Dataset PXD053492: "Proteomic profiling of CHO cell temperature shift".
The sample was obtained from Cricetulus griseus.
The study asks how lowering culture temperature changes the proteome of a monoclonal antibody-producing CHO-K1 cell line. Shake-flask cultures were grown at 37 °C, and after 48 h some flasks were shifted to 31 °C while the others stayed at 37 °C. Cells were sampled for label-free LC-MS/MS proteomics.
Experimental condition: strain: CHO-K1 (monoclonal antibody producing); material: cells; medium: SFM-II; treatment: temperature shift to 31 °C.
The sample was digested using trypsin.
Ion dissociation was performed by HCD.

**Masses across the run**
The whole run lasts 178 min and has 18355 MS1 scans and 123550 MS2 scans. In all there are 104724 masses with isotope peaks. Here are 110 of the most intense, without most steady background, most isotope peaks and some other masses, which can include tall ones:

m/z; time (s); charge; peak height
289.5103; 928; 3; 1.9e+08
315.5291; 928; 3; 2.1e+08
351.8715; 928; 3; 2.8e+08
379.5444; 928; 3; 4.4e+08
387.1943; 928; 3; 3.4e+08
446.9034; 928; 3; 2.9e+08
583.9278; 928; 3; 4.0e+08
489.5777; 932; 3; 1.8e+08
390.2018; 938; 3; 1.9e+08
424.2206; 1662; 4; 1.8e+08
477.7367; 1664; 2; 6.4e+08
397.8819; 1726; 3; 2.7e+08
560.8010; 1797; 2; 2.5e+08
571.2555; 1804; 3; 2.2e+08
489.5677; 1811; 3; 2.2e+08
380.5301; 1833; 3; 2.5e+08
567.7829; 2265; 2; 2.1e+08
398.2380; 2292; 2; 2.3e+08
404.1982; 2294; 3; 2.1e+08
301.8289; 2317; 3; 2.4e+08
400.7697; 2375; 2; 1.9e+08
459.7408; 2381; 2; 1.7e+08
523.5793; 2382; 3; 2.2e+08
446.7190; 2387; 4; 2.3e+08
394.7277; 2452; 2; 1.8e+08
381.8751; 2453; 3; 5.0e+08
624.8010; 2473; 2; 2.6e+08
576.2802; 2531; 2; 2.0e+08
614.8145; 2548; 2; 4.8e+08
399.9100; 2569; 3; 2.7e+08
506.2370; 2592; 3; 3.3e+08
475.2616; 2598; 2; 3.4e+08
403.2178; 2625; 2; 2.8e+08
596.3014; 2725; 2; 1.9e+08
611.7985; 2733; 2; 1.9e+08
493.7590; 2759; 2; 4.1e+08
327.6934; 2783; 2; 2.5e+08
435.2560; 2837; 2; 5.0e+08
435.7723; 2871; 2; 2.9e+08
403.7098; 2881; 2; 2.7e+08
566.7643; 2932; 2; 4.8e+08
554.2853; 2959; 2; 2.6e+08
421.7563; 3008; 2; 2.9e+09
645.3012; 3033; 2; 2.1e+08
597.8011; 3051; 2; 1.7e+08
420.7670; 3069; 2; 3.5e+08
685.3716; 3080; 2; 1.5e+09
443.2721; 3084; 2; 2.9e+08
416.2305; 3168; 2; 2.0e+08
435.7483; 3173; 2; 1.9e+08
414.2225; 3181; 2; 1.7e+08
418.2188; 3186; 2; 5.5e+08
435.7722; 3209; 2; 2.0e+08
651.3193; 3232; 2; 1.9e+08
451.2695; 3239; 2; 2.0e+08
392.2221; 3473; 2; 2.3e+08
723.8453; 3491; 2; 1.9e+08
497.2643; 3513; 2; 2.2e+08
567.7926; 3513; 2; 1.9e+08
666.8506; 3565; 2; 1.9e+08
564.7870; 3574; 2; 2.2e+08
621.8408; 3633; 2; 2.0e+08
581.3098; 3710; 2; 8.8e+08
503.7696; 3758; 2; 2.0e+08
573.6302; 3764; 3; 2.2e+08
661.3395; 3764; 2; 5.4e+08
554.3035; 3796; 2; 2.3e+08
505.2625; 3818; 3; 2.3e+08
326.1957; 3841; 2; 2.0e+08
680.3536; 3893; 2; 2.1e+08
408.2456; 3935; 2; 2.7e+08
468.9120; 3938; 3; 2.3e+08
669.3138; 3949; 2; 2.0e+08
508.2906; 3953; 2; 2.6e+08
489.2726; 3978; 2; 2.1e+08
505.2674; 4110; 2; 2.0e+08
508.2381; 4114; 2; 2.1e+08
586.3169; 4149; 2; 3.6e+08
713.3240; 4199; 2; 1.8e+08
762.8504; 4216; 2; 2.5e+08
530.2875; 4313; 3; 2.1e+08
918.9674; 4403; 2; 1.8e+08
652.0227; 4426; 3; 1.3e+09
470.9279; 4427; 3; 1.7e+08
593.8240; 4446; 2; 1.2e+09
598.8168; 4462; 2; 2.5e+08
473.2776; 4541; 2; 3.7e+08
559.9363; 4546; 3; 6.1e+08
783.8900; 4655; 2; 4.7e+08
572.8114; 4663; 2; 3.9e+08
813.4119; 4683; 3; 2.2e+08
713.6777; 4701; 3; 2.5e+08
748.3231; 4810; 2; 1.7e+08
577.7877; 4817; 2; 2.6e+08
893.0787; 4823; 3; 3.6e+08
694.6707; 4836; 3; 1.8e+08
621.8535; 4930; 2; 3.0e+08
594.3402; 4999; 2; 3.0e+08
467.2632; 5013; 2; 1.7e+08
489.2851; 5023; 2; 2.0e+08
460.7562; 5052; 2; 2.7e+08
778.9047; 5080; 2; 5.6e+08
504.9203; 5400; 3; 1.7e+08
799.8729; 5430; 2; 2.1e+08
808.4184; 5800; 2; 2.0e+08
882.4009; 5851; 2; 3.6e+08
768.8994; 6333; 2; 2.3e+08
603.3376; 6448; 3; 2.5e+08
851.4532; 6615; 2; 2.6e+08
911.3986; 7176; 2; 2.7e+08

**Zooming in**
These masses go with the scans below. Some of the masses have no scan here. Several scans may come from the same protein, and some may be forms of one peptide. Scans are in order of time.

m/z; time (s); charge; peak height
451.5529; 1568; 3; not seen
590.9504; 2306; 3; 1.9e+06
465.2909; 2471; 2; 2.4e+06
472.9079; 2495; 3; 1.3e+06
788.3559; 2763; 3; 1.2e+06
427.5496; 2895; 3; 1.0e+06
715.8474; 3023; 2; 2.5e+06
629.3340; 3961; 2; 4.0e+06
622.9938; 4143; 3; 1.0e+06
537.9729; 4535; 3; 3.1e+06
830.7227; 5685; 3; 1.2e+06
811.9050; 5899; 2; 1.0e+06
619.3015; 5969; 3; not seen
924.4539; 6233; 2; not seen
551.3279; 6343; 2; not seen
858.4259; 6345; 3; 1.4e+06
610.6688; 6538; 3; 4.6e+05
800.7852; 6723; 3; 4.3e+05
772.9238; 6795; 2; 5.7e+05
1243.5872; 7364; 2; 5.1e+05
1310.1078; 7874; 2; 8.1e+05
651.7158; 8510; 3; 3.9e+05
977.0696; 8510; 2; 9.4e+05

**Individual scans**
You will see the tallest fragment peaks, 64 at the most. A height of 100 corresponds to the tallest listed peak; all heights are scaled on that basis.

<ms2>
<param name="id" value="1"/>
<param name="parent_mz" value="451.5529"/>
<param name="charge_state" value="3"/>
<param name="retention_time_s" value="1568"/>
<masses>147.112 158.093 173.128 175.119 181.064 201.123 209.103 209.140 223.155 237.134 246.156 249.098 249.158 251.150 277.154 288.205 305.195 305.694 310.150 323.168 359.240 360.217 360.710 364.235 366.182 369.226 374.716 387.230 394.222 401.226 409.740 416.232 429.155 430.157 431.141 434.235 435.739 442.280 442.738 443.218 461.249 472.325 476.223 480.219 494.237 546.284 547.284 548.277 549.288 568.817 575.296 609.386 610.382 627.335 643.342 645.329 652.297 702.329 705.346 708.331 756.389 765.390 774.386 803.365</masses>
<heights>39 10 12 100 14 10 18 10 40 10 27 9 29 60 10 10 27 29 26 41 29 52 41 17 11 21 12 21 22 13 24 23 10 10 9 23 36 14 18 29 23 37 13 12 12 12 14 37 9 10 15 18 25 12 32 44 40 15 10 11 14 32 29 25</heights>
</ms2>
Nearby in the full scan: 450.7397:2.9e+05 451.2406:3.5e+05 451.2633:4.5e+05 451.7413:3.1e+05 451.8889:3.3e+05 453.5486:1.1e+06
Peptide call: AHTPSVDPSSQAR
Chance of being right: 99%
Peak labels: 158.09 = y1-NH3, 175.12 = y1, 209.10 = b2, 246.16 = y2, 310.15 = b3, 323.17 = y6^2+, 461.25 = y4, 476.22 = b5-H2O, 494.24 = b5, 548.28 = y5, 575.30 = b6-H2O, 645.33 = y6, 708.33 = b7

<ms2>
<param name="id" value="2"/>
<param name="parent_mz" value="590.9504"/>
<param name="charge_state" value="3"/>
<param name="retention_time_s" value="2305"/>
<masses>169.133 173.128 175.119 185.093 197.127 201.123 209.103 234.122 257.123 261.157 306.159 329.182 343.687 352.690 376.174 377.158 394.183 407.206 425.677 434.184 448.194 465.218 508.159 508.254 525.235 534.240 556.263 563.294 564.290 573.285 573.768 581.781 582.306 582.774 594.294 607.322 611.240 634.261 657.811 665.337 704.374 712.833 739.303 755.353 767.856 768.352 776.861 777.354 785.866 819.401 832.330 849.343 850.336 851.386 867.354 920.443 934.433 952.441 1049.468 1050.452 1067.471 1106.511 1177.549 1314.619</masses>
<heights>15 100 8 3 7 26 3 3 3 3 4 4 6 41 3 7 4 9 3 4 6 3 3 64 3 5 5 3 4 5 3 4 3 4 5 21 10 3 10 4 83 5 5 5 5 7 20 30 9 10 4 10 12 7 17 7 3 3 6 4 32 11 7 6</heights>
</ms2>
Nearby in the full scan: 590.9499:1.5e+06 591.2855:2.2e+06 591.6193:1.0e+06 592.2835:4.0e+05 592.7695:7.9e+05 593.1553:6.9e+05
Peptide call: TVQQHAGETDPVTTMR
Chance of being right: 99%
Peak labels: 169.13 = int(PV-CO), 173.13 = a2, 175.12 = y1, 197.13 = int(PV), 201.12 = b2, 209.10 = int(HA), 257.12 = int(QQ), 306.16 = y2, 329.18 = b3, 343.69 = y6-H2O^2+, 352.69 = y6^2+, 394.18 = int(QQH), 407.21 = y3, 465.22 = int(QQHA), 508.25 = y4, 525.24 = b10-H2O^2+, 534.24 = b10^2+, 594.29 = b5, 607.32 = y5, 657.81 = y12^2+, 665.34 = b6, 704.37 = y6, 712.83 = y13-H2O^2+, 776.86 = y14-H2O^2+, 777.35 = y14-NH3^2+, 785.87 = y14^2+, 819.40 = y7, 920.44 = y8, 934.43 = b9-H2O, 952.44 = b9, 1049.47 = b10-H2O, 1050.45 = b10-NH3, 1067.47 = b10, 1106.51 = y10, 1177.55 = y11, 1314.62 = y12

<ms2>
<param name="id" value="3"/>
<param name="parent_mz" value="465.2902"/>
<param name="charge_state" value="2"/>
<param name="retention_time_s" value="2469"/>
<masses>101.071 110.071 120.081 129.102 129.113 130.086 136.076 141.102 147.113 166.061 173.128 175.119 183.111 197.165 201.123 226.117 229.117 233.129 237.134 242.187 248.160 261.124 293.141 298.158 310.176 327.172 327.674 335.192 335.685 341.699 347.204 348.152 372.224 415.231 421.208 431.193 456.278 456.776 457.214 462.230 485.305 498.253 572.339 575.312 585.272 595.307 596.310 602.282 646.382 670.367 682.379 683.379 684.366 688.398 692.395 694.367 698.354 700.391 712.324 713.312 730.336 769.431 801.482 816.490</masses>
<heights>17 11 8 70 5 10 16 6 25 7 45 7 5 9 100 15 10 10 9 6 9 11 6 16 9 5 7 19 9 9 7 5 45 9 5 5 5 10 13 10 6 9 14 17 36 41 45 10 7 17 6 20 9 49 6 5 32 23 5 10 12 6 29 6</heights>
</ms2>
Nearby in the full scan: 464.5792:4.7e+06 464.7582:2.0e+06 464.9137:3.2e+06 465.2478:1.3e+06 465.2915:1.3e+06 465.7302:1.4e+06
Peptide call: KLLLDATR
Chance of being right: 90%
Peak labels: 129.11 = immonium R, 175.12 = y1, 242.19 = b2, 347.20 = y3, 456.78 = precursor-NH3^2+, 462.23 = y4, 575.31 = y5, 688.40 = y6, 801.48 = y7
Probable second peptide in the scan: QRGDQLVPYSTK/3 at m/z 464.58, with 147.11 = y1, 248.16 = y2, 335.19 = y3, 457.21 = b4, 498.25 = y4, 585.27 = b5, 595.31 = y5, 698.35 = b6

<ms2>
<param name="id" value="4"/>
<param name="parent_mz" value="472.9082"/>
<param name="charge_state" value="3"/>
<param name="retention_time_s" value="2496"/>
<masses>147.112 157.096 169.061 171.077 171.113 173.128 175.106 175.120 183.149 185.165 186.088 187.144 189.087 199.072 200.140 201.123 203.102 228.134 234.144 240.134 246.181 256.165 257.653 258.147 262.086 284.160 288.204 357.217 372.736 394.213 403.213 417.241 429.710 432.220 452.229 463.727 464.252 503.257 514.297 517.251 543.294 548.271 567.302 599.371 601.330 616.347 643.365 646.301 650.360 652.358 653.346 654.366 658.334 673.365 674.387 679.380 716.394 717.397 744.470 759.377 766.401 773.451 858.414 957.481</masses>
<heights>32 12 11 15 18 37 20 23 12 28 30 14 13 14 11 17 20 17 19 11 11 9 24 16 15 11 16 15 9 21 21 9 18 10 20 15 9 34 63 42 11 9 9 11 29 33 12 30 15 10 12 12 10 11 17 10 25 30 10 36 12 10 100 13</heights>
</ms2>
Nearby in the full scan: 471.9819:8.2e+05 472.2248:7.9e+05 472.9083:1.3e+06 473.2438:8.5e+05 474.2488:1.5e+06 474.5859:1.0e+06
Peptide call: TTEKVPC(cam)SPLER
Chance of being right: 99%
Peak labels: 175.11 = a2, 175.12 = y1, 203.10 = b2, 257.65 = y4^2+, 417.24 = y3, 429.71 = y7^2+, 514.30 = y4, 543.29 = y9^2+, 601.33 = y5, 658.33 = y11^2+, 858.41 = y7, 957.48 = y8

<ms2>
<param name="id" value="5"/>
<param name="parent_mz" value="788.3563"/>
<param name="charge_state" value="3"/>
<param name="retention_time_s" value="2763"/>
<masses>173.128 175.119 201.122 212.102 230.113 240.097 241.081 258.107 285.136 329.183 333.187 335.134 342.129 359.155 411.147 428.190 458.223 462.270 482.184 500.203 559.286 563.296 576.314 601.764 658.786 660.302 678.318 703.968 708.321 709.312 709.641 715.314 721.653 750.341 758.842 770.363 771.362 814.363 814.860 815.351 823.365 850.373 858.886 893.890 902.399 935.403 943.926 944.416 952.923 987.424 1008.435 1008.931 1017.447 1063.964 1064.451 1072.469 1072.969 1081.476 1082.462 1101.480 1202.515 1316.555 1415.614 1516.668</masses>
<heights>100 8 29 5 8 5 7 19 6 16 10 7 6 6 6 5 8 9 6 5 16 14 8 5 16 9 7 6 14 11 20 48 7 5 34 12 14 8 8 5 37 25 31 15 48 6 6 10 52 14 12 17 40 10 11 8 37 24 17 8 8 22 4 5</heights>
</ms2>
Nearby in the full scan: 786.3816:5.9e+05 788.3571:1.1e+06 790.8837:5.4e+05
Peptide call: TVQETSAETVNTNHGDDMVSAR via the M+1 peak
Chance of being right: 99%
Peak labels: 173.13 = a2, 175.12 = y1, 201.12 = b2, 230.11 = int(QE-CO), 240.10 = int(QE-H2O), 258.11 = int(QE), 329.18 = b3, 333.19 = y3, 359.16 = int(QET), 458.22 = b4, 563.30 = y5, 601.76 = y11^2+, 658.79 = y12^2+, 660.30 = y6-H2O, 678.32 = y6, 708.32 = y13^2+, 750.34 = y14-NH3^2+, 758.84 = y14^2+, 814.36 = y15-H2O^2+, 814.86 = y15-NH3^2+, 823.37 = y15^2+, 850.37 = y8, 858.89 = y16^2+, 893.89 = y17-NH3^2+, 902.40 = y17^2+, 943.93 = y18-H2O^2+, 944.42 = y18-NH3^2+, 952.92 = y18^2+, 987.42 = y9, 1008.44 = y19-H2O^2+, 1008.93 = y19-NH3^2+, 1017.45 = y19^2+, 1072.47 = y20-H2O^2+, 1072.97 = y20-NH3^2+, 1081.48 = y20^2+, 1101.48 = y10, 1202.52 = y11, 1316.56 = y12, 1415.61 = y13, 1516.67 = y14

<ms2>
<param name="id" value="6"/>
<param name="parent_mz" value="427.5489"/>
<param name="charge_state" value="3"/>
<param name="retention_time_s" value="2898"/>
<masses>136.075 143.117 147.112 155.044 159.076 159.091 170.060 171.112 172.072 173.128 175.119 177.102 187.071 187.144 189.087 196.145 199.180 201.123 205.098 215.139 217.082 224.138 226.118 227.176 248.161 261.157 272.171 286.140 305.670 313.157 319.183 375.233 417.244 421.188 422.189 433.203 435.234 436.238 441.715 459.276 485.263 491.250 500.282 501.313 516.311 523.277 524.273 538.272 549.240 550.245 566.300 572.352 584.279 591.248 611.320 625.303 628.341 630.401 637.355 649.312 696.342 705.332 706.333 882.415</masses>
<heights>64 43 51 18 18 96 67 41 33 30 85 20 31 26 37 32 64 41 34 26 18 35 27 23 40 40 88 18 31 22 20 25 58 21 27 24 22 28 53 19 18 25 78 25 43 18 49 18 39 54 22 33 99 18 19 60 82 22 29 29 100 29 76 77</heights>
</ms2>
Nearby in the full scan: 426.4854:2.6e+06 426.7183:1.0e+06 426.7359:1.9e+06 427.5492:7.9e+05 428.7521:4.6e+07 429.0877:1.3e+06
Peptide call: IGEVWASHEPR
Chance of being right: 99%
Peak labels: 143.12 = a2, 159.09 = immonium W, 171.11 = b2, 175.12 = y1, 272.17 = y2, 286.14 = int(GEV), 313.16 = y5^2+, 433.20 = y7-NH3^2+, 441.72 = y7^2+, 491.25 = y8^2+, 538.27 = y4, 584.28 = y10^2+, 625.30 = y5, 696.34 = y6, 882.42 = y7

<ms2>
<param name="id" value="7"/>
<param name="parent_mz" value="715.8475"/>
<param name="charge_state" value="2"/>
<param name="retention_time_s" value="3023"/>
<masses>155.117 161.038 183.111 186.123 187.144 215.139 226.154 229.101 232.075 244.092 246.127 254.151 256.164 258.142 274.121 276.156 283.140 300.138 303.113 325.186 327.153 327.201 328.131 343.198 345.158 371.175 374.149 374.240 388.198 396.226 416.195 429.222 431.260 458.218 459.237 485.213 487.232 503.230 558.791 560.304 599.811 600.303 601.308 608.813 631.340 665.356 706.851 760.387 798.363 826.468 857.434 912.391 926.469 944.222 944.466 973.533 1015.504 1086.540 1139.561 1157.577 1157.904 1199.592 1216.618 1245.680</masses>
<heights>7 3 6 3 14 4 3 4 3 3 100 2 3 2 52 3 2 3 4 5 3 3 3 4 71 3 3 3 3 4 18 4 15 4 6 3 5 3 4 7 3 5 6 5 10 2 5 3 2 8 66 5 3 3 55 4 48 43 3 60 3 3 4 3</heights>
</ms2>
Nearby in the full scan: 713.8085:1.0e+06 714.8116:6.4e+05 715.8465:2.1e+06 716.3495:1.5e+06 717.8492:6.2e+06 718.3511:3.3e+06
Peptide call: C(cam)LAAASPEAEGGGLK
Chance of being right: 99%
Peak labels: 244.09 = int(EGG), 246.13 = a2, 256.16 = int(LAA), 274.12 = b2, 327.20 = int(LAAA), 345.16 = b3, 374.24 = y4, 388.20 = a4, 416.20 = b4, 429.22 = y9^2+, 431.26 = y5, 459.24 = a5, 487.23 = b5, 560.30 = y6, 631.34 = y7, 706.85 = precursor-H2O^2+, 760.39 = y8, 857.43 = y9, 944.47 = y10, 1015.50 = y11, 1086.54 = y12, 1139.56 = y13-H2O, 1157.58 = y13

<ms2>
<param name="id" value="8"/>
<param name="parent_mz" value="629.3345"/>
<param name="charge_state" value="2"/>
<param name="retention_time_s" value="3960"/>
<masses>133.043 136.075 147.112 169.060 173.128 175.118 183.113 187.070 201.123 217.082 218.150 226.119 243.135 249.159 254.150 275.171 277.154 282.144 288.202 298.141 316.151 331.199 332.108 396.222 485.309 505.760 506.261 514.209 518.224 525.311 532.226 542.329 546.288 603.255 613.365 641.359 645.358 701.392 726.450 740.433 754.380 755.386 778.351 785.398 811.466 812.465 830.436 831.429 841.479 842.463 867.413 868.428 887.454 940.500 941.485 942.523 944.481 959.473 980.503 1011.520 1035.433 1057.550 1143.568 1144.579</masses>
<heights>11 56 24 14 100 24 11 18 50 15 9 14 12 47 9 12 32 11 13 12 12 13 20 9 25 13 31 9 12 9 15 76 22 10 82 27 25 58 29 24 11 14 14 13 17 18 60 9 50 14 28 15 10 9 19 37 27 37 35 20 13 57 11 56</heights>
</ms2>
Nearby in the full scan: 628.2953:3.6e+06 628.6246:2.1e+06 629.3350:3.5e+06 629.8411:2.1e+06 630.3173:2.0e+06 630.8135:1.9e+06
Peptide call: LSDTDLAGPLQK
Chance of being right: 99%
Peak labels: 147.11 = y1, 173.13 = a2, 183.11 = b2-H2O, 201.12 = b2, 217.08 = int(DT), 226.12 = int(AGP), 275.17 = y2, 298.14 = b3-H2O, 316.15 = b3, 332.11 = int(DTD), 396.22 = int(GPLQ), 485.31 = y4, 514.21 = b5-H2O, 532.23 = b5, 542.33 = y5, 613.37 = y6, 726.45 = y7, 841.48 = y8, 942.52 = y9, 1057.55 = y10, 1144.58 = y11
Probable second peptide in the scan: LRELEVAEGGGQVELER/3 at m/z 628.66, with 175.12 = y1, 546.29 = y4, 641.36 = b5, 645.36 = y5, 740.43 = b6, 811.47 = b7, 830.44 = y7, 887.45 = y8, 944.48 = y9

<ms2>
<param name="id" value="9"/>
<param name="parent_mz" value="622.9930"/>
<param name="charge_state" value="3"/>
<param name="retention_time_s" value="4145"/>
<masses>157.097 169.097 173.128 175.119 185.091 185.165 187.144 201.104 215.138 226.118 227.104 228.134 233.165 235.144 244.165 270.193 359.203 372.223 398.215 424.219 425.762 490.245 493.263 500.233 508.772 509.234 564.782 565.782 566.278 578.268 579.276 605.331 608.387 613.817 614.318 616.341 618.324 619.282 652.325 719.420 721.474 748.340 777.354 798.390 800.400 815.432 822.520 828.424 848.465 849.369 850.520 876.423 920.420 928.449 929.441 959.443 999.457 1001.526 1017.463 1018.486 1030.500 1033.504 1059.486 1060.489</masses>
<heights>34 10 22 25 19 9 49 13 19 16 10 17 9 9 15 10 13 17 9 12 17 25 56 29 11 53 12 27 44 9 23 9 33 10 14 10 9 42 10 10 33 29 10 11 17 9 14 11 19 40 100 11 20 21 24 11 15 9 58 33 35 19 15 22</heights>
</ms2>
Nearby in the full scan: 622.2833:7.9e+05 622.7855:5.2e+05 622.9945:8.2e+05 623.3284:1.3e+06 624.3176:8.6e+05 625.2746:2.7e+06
Peptide call: LRPQLLEPATEEMPSR
Chance of being right: 99%
Peak labels: 157.10 = int(PS-CO), 169.10 = int(PA), 175.12 = y1, 185.09 = int(PS), 226.12 = int(PQ), 227.10 = int(EP), 270.19 = b2, 359.20 = y3, 425.76 = b7^2+, 490.25 = y4, 500.23 = y9-H2O^2+, 509.23 = y9^2+, 608.39 = b5, 616.34 = b11-NH3^2+, 619.28 = y5, 721.47 = b6, 748.34 = y6, 822.52 = a7, 849.37 = y7, 850.52 = b7, 920.42 = y8, 999.46 = y9-H2O, 1017.46 = y9

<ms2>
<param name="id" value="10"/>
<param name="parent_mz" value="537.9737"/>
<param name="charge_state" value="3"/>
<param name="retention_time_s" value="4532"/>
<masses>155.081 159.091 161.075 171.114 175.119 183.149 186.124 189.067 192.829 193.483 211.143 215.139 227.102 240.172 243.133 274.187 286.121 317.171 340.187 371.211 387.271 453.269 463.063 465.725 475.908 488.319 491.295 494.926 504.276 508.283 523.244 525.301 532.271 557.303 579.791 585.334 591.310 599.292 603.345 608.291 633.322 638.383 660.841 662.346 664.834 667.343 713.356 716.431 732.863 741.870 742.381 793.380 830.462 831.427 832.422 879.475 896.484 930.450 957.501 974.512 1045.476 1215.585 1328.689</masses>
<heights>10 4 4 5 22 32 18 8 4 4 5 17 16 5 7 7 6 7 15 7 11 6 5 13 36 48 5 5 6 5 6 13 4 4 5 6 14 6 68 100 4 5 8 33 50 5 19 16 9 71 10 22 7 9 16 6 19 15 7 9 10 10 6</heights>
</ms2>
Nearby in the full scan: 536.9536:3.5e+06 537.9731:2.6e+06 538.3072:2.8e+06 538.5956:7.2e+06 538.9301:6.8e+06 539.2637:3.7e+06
Peptide call: GKPEIIGSNLDTLVR
Chance of being right: 99%
Peak labels: 175.12 = y1, 186.12 = b2, 274.19 = y2, 340.19 = int(PEI), 387.27 = y3, 453.27 = int(PEII), 488.32 = y4, 508.28 = b5-NH3, 525.30 = b5, 585.33 = y5-H2O, 603.35 = y5, 638.38 = b6, 716.43 = y6, 830.46 = y7, 896.48 = b9, 957.50 = y9-NH3, 974.51 = y9
Probable second peptide in the scan: MGPIGLDHMASSIER/3 at m/z 538.59, with 189.07 = b2, 286.12 = b3, 504.28 = y4, 591.31 = y5, 662.35 = y6, 930.45 = y8, 1045.48 = y9, 1215.59 = y11

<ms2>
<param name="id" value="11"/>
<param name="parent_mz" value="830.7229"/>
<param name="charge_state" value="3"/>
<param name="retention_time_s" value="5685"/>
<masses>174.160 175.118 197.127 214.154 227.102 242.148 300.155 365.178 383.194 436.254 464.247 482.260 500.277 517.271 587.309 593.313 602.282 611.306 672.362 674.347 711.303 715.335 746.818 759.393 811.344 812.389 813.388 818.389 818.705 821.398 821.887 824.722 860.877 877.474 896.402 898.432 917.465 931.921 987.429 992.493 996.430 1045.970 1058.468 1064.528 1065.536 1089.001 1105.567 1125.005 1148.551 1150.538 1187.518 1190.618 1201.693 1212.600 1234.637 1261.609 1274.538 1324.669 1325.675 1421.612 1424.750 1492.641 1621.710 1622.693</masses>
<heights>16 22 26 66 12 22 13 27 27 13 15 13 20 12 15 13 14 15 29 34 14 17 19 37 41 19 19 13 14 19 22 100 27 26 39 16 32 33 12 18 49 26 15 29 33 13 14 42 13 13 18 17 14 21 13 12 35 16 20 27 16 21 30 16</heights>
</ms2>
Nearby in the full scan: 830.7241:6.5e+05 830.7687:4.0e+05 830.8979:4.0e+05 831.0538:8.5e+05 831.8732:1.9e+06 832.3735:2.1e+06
Peptide call: QIGTVEAAVEAFSEC(cam)SHSSPVER
Chance of being right: 99%
Peak labels: 175.12 = y1, 197.13 = int(PV), 214.15 = a2, 242.15 = b2, 300.16 = int(VEA), 383.19 = b4-NH3, 482.26 = b5-NH3, 500.28 = y4, 587.31 = y5, 611.31 = b6-NH3, 674.35 = y6, 711.30 = y12^2+, 746.82 = y13^2+, 811.34 = y14^2+, 824.72 = precursor-H2O^3+, 860.88 = y15^2+, 896.40 = y16^2+, 898.43 = y8, 931.92 = y17^2+, 987.43 = b19-NH3^2+, 996.43 = y18^2+, 1045.97 = y19^2+, 1058.47 = y9, 1125.01 = y21^2+, 1187.52 = y10, 1274.54 = y11, 1421.61 = y12, 1492.64 = y13, 1621.71 = y14
Probable second peptide in the scan: VTSVVFHPSQELVFSASPDATIR/3 at m/z 829.76, with 672.36 = y6, 759.39 = y7, 917.47 = y9, 1064.53 = y10

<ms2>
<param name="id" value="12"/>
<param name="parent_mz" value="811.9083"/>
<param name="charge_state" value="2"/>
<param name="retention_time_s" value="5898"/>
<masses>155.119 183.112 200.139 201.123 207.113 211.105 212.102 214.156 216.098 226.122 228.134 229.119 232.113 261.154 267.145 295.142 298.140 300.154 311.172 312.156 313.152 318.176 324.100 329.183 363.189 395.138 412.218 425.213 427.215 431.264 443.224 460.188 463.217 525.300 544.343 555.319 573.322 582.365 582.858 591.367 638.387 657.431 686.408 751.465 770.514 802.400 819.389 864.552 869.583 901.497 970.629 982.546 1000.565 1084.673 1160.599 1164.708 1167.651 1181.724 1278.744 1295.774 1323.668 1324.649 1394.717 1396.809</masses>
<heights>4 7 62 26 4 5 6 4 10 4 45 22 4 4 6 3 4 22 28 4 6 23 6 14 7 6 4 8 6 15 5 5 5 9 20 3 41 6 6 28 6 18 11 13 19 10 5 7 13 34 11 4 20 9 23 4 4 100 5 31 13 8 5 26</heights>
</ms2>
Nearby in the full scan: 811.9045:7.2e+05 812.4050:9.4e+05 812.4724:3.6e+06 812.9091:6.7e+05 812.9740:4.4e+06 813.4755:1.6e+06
Peptide call: DLAYC(cam)VSQLPLTDK
Chance of being right: 99%
Peak labels: 201.12 = a2, 211.11 = b2-H2O, 229.12 = b2, 300.15 = b3, 363.19 = y3, 395.14 = int(AYC(cam)), 463.22 = b4, 555.32 = y5-H2O, 573.32 = y5, 686.41 = y6, 901.50 = y8, 982.55 = y9-H2O, 1000.57 = y9, 1160.60 = y10, 1323.67 = y11, 1394.72 = y12
Probable second peptide in the scan: NLTNPNTVIILIGNK/2 at m/z 812.47, with 228.13 = b2, 261.15 = y2, 318.18 = y3, 329.18 = b3, 431.26 = y4, 443.22 = b4, 544.34 = y5, 657.43 = y6, 770.51 = y7, 869.58 = y8, 970.63 = y9, 1084.67 = y10, 1181.72 = y11, 1295.77 = y12, 1396.81 = y13

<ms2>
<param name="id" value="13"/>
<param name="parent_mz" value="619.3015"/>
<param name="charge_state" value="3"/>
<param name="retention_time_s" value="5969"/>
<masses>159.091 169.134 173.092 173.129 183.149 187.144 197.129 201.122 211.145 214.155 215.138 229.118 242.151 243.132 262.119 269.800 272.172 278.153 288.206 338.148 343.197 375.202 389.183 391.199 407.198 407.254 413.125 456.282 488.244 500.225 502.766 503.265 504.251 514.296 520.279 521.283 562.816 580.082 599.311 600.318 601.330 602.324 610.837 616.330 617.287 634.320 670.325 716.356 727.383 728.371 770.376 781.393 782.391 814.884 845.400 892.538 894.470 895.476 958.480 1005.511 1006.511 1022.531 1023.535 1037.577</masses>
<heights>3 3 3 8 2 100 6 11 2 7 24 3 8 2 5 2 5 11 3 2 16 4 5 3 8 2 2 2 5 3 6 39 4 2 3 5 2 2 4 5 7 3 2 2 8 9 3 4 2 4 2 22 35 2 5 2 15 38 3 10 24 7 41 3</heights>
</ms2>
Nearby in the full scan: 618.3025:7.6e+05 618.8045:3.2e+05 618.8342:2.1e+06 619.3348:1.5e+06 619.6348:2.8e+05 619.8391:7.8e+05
Peptide call: DLPSAGDEILEVESEPR
Chance of being right: 90%
Peak labels: 201.12 = a2, 229.12 = b2, 272.17 = y2, 488.24 = y4, 617.29 = y5, 716.36 = y6, 845.40 = y7, 958.48 = y8

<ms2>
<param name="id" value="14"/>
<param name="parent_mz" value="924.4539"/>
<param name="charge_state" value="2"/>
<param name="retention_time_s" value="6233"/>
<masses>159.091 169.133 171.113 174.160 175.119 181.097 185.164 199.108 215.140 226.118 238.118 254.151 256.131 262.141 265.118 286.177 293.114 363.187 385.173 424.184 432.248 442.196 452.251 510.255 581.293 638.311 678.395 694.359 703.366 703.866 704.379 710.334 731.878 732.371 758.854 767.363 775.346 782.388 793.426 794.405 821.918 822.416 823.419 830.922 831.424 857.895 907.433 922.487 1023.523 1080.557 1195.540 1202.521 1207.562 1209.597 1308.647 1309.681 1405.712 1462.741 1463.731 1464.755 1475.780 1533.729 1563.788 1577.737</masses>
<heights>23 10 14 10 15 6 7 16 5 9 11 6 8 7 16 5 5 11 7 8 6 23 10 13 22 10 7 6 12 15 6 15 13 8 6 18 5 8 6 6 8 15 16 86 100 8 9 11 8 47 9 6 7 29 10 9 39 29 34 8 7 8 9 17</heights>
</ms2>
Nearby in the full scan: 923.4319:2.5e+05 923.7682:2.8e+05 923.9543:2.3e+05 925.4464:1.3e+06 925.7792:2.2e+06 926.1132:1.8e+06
Peptide call: ADPTGPVEGTVIEAFTDK via the M+1 peak
Chance of being right: 99%
Peak labels: 171.11 = int(PT-CO), 181.10 = int(PT-H2O), 199.11 = int(PT), 254.15 = int(GPV), 256.13 = a3, 262.14 = y2, 363.19 = y3, 385.17 = b4, 424.18 = b5-H2O, 442.20 = b5, 452.25 = int(PTGPV), 510.26 = y4, 581.29 = y5, 638.31 = b7, 694.36 = y13-H2O^2+, 703.37 = y13^2+, 703.87 = y13^2+ M+1, 710.33 = y6, 731.88 = y14^2+, 767.36 = b8, 782.39 = y15^2+, 821.92 = y16-H2O^2+, 822.42 = y16-NH3^2+, 823.42 = y7, 830.92 = y16^2+, 831.42 = y16^2+ M+1, 922.49 = y8, 1023.52 = y9, 1080.56 = y10, 1209.60 = y11, 1308.65 = y12, 1405.71 = y13, 1462.74 = y14, 1563.79 = y15

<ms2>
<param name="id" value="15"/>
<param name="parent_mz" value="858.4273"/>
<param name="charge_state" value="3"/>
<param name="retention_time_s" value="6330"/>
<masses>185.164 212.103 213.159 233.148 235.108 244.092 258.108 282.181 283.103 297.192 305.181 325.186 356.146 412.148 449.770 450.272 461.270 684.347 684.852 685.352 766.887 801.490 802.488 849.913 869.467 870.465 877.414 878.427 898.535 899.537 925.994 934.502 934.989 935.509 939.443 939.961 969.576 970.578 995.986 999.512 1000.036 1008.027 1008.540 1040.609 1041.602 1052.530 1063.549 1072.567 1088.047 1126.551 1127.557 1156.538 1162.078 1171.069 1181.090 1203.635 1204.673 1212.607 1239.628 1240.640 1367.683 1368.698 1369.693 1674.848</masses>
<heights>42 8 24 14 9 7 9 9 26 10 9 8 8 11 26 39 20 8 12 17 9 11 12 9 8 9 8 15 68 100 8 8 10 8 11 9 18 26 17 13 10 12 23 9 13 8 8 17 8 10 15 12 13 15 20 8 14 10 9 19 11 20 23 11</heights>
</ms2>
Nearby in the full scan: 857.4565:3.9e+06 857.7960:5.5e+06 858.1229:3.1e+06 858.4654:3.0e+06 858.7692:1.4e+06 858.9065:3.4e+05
Peptide call: LVGEALLESN(deam)TVIDHVYC(cam)SPSLR
Chance of being right: 45%
Alternative assignments: another sequence or form (confidence 55%)
Peak labels: 185.16 = a2, 213.16 = b2, 939.44 = y16^2+, 995.99 = y17^2+, 1052.53 = y18^2+, 1088.05 = y19^2+, 1181.09 = y21^2+

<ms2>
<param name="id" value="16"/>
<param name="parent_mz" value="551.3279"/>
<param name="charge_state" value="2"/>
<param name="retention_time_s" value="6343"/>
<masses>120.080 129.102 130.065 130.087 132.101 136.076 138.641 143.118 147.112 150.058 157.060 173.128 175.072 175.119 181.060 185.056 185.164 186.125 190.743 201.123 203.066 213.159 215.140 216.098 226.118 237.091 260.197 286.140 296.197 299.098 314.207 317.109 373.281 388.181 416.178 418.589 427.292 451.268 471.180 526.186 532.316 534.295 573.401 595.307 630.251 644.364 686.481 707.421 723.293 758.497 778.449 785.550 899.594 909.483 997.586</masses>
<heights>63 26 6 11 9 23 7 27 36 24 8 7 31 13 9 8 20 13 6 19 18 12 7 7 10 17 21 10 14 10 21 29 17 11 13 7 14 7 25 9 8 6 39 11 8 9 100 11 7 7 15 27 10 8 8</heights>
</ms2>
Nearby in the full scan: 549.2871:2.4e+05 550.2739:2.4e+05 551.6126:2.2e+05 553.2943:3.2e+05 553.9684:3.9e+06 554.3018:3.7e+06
Peptide call: DSNVLSIIIK
Chance of being right: 99%
Peak labels: 129.10 = y1-H2O, 130.09 = y1-NH3, 147.11 = y1, 173.13 = int(LS-CO), 175.07 = a2, 185.06 = b2-H2O, 185.16 = int(VL-CO), 201.12 = int(LS), 203.07 = b2, 213.16 = int(VL), 260.20 = y2, 296.20 = int(LSI-H2O), 299.10 = b3-H2O, 314.21 = int(LSI), 317.11 = b3, 373.28 = y3, 388.18 = a4, 416.18 = b4, 427.29 = int(LSII), 573.40 = y5, 686.48 = y6, 785.55 = y7, 899.59 = y8

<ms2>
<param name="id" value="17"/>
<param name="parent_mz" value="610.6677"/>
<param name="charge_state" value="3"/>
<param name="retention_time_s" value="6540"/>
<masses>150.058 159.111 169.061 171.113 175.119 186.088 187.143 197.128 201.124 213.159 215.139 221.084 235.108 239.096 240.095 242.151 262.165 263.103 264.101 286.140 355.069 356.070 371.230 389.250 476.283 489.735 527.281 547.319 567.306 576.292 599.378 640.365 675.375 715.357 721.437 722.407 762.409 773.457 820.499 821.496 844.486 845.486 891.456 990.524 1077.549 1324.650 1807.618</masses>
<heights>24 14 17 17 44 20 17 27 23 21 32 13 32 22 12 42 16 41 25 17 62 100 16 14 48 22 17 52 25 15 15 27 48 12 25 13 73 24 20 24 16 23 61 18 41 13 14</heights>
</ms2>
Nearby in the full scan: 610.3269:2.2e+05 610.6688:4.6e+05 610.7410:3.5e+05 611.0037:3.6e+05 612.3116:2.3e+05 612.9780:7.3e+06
Peptide call: AAVLDGILSVESQASTIR
Chance of being right: 99%
Peak labels: 175.12 = y1, 242.15 = b3, 286.14 = int(LDG), 371.23 = int(GILS), 389.25 = y3, 476.28 = y4, 527.28 = b6, 547.32 = y5, 640.37 = b7, 675.38 = y6, 762.41 = y7, 891.46 = y8, 990.52 = y9, 1077.55 = y10

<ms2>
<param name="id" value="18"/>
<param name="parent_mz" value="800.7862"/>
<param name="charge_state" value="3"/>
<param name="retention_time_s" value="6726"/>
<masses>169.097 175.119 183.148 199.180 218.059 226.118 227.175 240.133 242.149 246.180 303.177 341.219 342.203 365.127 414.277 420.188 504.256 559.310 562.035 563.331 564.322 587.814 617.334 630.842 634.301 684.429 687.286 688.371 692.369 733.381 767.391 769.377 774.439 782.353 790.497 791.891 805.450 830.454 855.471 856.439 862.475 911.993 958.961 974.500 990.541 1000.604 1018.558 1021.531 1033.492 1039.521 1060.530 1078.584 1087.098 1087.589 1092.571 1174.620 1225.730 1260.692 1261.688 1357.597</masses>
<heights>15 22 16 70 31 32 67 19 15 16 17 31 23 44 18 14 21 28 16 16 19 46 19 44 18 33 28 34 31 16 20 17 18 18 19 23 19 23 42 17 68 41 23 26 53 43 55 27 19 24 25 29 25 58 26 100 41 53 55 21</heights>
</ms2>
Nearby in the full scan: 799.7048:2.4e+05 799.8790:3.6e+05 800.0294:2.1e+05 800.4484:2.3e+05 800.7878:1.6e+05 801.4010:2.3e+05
Peptide call: LLDLVVHPIPQPSQGLEFIQR via the M+1 peak
Chance of being right: 99%
Peak labels: 175.12 = y1, 199.18 = a2, 227.18 = b2, 303.18 = y2, 342.20 = b3, 563.33 = y4, 587.81 = y10^2+, 692.37 = y5, 790.50 = b7, 805.45 = y6, 862.48 = y7, 990.54 = y8, 1000.60 = b9, 1060.53 = y9-NH3, 1078.58 = y19-NH3^2+, 1087.10 = y19^2+, 1174.62 = y10, 1225.73 = b11

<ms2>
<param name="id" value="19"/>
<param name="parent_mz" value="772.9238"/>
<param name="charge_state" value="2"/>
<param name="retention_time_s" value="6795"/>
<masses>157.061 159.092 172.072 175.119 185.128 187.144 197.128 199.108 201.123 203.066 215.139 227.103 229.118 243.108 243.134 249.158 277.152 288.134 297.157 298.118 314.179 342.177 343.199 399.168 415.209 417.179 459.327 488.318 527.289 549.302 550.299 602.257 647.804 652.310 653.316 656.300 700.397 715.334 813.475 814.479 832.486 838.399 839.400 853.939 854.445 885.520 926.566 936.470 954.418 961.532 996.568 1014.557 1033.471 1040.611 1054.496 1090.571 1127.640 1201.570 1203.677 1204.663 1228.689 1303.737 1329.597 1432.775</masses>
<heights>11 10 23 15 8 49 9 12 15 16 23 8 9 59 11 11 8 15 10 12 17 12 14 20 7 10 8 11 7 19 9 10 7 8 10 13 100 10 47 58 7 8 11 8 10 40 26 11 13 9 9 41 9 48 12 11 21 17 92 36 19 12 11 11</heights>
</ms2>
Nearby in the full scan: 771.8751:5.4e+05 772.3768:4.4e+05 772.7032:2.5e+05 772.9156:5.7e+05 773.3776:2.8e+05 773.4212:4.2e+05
Peptide call: GNAVYNLLPDIISR
Chance of being right: 99%
Peak labels: 172.07 = b2, 175.12 = y1, 243.11 = b3, 342.18 = b4, 488.32 = y4, 602.26 = b6-NH3, 700.40 = y6, 715.33 = b7-NH3, 813.48 = y7, 926.57 = y8, 1040.61 = y9, 1203.68 = y10
Probable second peptide in the scan: EWTLEAGALVLADR/2 at m/z 772.41, with 417.18 = b3, 814.48 = y8, 1014.56 = y10, 1127.64 = y11, 1228.69 = y12

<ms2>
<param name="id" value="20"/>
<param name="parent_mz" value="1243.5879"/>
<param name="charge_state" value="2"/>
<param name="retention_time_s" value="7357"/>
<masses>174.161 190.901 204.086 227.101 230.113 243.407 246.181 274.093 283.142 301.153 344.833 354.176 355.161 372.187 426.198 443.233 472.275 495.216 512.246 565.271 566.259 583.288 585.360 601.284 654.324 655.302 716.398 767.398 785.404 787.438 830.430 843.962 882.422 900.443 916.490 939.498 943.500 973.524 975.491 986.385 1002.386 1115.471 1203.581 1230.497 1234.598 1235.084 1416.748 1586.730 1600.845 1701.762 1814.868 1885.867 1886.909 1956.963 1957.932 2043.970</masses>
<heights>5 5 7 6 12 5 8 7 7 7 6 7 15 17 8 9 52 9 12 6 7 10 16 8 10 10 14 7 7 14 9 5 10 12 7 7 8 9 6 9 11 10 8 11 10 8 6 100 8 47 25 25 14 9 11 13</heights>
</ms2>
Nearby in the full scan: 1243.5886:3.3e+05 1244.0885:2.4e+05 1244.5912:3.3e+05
Peptide call: QTAAASAALDPEEEWEAMLPEVK
Chance of being right: 99%
Peak labels: 227.10 = int(PE), 230.11 = b2, 246.18 = y2, 283.14 = b3-H2O, 301.15 = b3, 354.18 = b4-H2O, 355.16 = b4-NH3, 372.19 = b4, 426.20 = b5-NH3, 443.23 = b5, 472.28 = y4, 512.25 = b6-H2O, 583.29 = b7-H2O, 585.36 = y5, 601.28 = b7, 654.32 = b8-H2O, 655.30 = b8-NH3, 716.40 = y6, 767.40 = b9-H2O, 785.40 = b9, 787.44 = y7, 882.42 = b10-H2O, 900.44 = b10, 916.49 = y8, 1234.60 = precursor-H2O^2+, 1235.08 = precursor-NH3^2+, 1586.73 = y13, 1701.76 = y14, 1814.87 = y15, 1885.87 = y16, 1956.96 = y17, 2043.97 = y18

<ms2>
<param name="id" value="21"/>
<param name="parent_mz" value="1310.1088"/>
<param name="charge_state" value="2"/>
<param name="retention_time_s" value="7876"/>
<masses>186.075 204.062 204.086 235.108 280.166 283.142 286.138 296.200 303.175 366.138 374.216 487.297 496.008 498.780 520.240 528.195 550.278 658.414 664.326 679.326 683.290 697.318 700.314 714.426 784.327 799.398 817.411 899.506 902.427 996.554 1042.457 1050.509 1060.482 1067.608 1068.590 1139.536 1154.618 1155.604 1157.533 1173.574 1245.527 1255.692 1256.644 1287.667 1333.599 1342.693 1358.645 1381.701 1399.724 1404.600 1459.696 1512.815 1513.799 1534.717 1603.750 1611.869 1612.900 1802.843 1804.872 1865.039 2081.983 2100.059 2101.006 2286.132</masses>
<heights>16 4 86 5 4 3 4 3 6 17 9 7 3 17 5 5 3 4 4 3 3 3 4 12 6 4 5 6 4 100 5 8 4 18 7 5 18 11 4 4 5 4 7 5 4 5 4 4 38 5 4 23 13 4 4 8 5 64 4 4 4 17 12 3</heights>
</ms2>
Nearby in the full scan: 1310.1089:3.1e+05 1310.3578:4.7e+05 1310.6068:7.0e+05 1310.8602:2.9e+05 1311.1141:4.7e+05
Peptide call: YAVGEPTVPSTLAEEFTYNPFMR
Chance of being right: 90%
Peak labels: 235.11 = b2, 520.24 = b5, 550.28 = y4, 664.33 = y5, 799.40 = b8-H2O, 817.41 = b8, 1050.51 = y18^2+, 1333.60 = y10, 1802.84 = y15, 2081.98 = y18-H2O

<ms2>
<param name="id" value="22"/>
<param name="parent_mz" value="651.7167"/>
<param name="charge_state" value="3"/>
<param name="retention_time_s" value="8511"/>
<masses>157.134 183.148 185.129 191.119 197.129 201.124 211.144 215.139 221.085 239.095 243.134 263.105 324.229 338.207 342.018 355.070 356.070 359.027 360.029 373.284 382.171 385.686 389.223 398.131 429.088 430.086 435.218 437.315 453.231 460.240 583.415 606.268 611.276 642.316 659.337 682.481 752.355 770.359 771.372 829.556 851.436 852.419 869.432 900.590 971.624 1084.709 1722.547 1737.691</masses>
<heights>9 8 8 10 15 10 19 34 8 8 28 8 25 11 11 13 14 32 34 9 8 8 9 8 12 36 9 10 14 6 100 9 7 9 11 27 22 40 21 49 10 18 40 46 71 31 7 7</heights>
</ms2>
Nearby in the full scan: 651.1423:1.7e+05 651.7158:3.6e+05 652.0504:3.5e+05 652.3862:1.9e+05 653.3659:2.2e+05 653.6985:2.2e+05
Peptide call: ELLDGNQVLAAFVPLLLK
Chance of being right: 99%
Peak labels: 157.13 = int(LA-CO), 183.15 = int(PL-CO), 185.13 = int(LA), 197.13 = int(VP), 211.14 = int(PL), 215.14 = a2, 243.13 = b2, 324.23 = int(PLL), 338.21 = b3-H2O, 373.28 = y3, 453.23 = b4-H2O, 583.42 = y5, 642.32 = b6, 682.48 = y6, 752.36 = b7-H2O, 770.36 = b7, 829.56 = y7, 851.44 = b8-H2O, 852.42 = b8-NH3, 869.43 = b8, 900.59 = y8, 971.62 = y9, 1084.71 = y10

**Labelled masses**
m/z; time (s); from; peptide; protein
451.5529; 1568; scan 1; AHTPSVDPSSQAR; Dock8
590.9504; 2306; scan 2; TVQQHAGETDPVTTMR; Hagh
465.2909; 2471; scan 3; KLLLDATR; Rbm28
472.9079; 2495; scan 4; TTEKVPC(cam)SPLER; Ncapd2
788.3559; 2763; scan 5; TVQETSAETVNTNHGDDMVSAR via the M+1 peak; Ahctf1
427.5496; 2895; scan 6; IGEVWASHEPR; Ahctf1
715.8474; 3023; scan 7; C(cam)LAAASPEAEGGGLK; Rbm28
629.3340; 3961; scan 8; LSDTDLAGPLQK; Ncapd2
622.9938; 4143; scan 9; LRPQLLEPATEEMPSR; Ahctf1
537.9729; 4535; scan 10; GKPEIIGSNLDTLVR; Ncapd2
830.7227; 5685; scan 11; QIGTVEAAVEAFSEC(cam)SHSSPVER; Ahctf1
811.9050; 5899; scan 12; DLAYC(cam)VSQLPLTDK; Ncapd2
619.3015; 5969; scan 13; DLPSAGDEILEVESEPR; Mtif2
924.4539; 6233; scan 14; ADPTGPVEGTVIEAFTDK via the M+1 peak; Mtif2
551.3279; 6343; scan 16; DSNVLSIIIK; Mtif2
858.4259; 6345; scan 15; LVGEALLESN(deam)TVIDHVYC(cam)SPSLR (only a guess); Ubiquitin-associated and SH3 domain-containing protein B (A0A8C2MYV9), if the peptide is right
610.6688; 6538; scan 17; AAVLDGILSVESQASTIR; Ahctf1
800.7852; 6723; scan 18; LLDLVVHPIPQPSQGLEFIQR via the M+1 peak; Ahctf1
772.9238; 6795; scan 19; GNAVYNLLPDIISR; Ncapd2
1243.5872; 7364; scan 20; QTAAASAALDPEEEWEAMLPEVK; Ncapd2
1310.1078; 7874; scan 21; YAVGEPTVPSTLAEEFTYNPFMR; Hagh
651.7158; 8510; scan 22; ELLDGNQVLAAFVPLLLK; Ncapd2
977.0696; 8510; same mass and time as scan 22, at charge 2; ELLDGNQVLAAFVPLLLK; Ncapd2

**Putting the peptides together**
- Scans 2 and 21: 2 peptides of Hydroxyacylglutathione hydrolase, mitochondrial (Hagh, A0A8C2QHV2). These scans cover residues 253-275 and 280-295 of its 309 residues.
- Scans 3 and 7: 2 peptides of RNA-binding protein 28 (Rbm28, A0A3L7IIC6). These scans cover residues 413-427 and 526-533 of its 779 residues.
- Scans 4, 8, 10, 12, 19, 20 and 22: 7 peptides of Condensin complex subunit 1 (Ncapd2, G3GUM5). These scans cover residues 441-452, 466-488, 751-762, 775-789, 993-1010, 1150-1163 and 1215-1228 of its 1391 residues.
- Scans 5, 6, 9, 11, 17 and 18: 6 peptides of AT hook containing transcription factor 1 (Ahctf1, A0A8C2MCJ9). These scans cover residues 1062-1072, 1117-1137, 1388-1410, 1432-1449, 1714-1735 and 1829-1844 of its 2241 residues.
- Scans 13, 14 and 16: 3 peptides of Translation initiation factor IF-2, mitochondrial (Mtif2, A0A061IMM1). These scans cover residues 356-373, 430-446 and 519-528 of its 734 residues.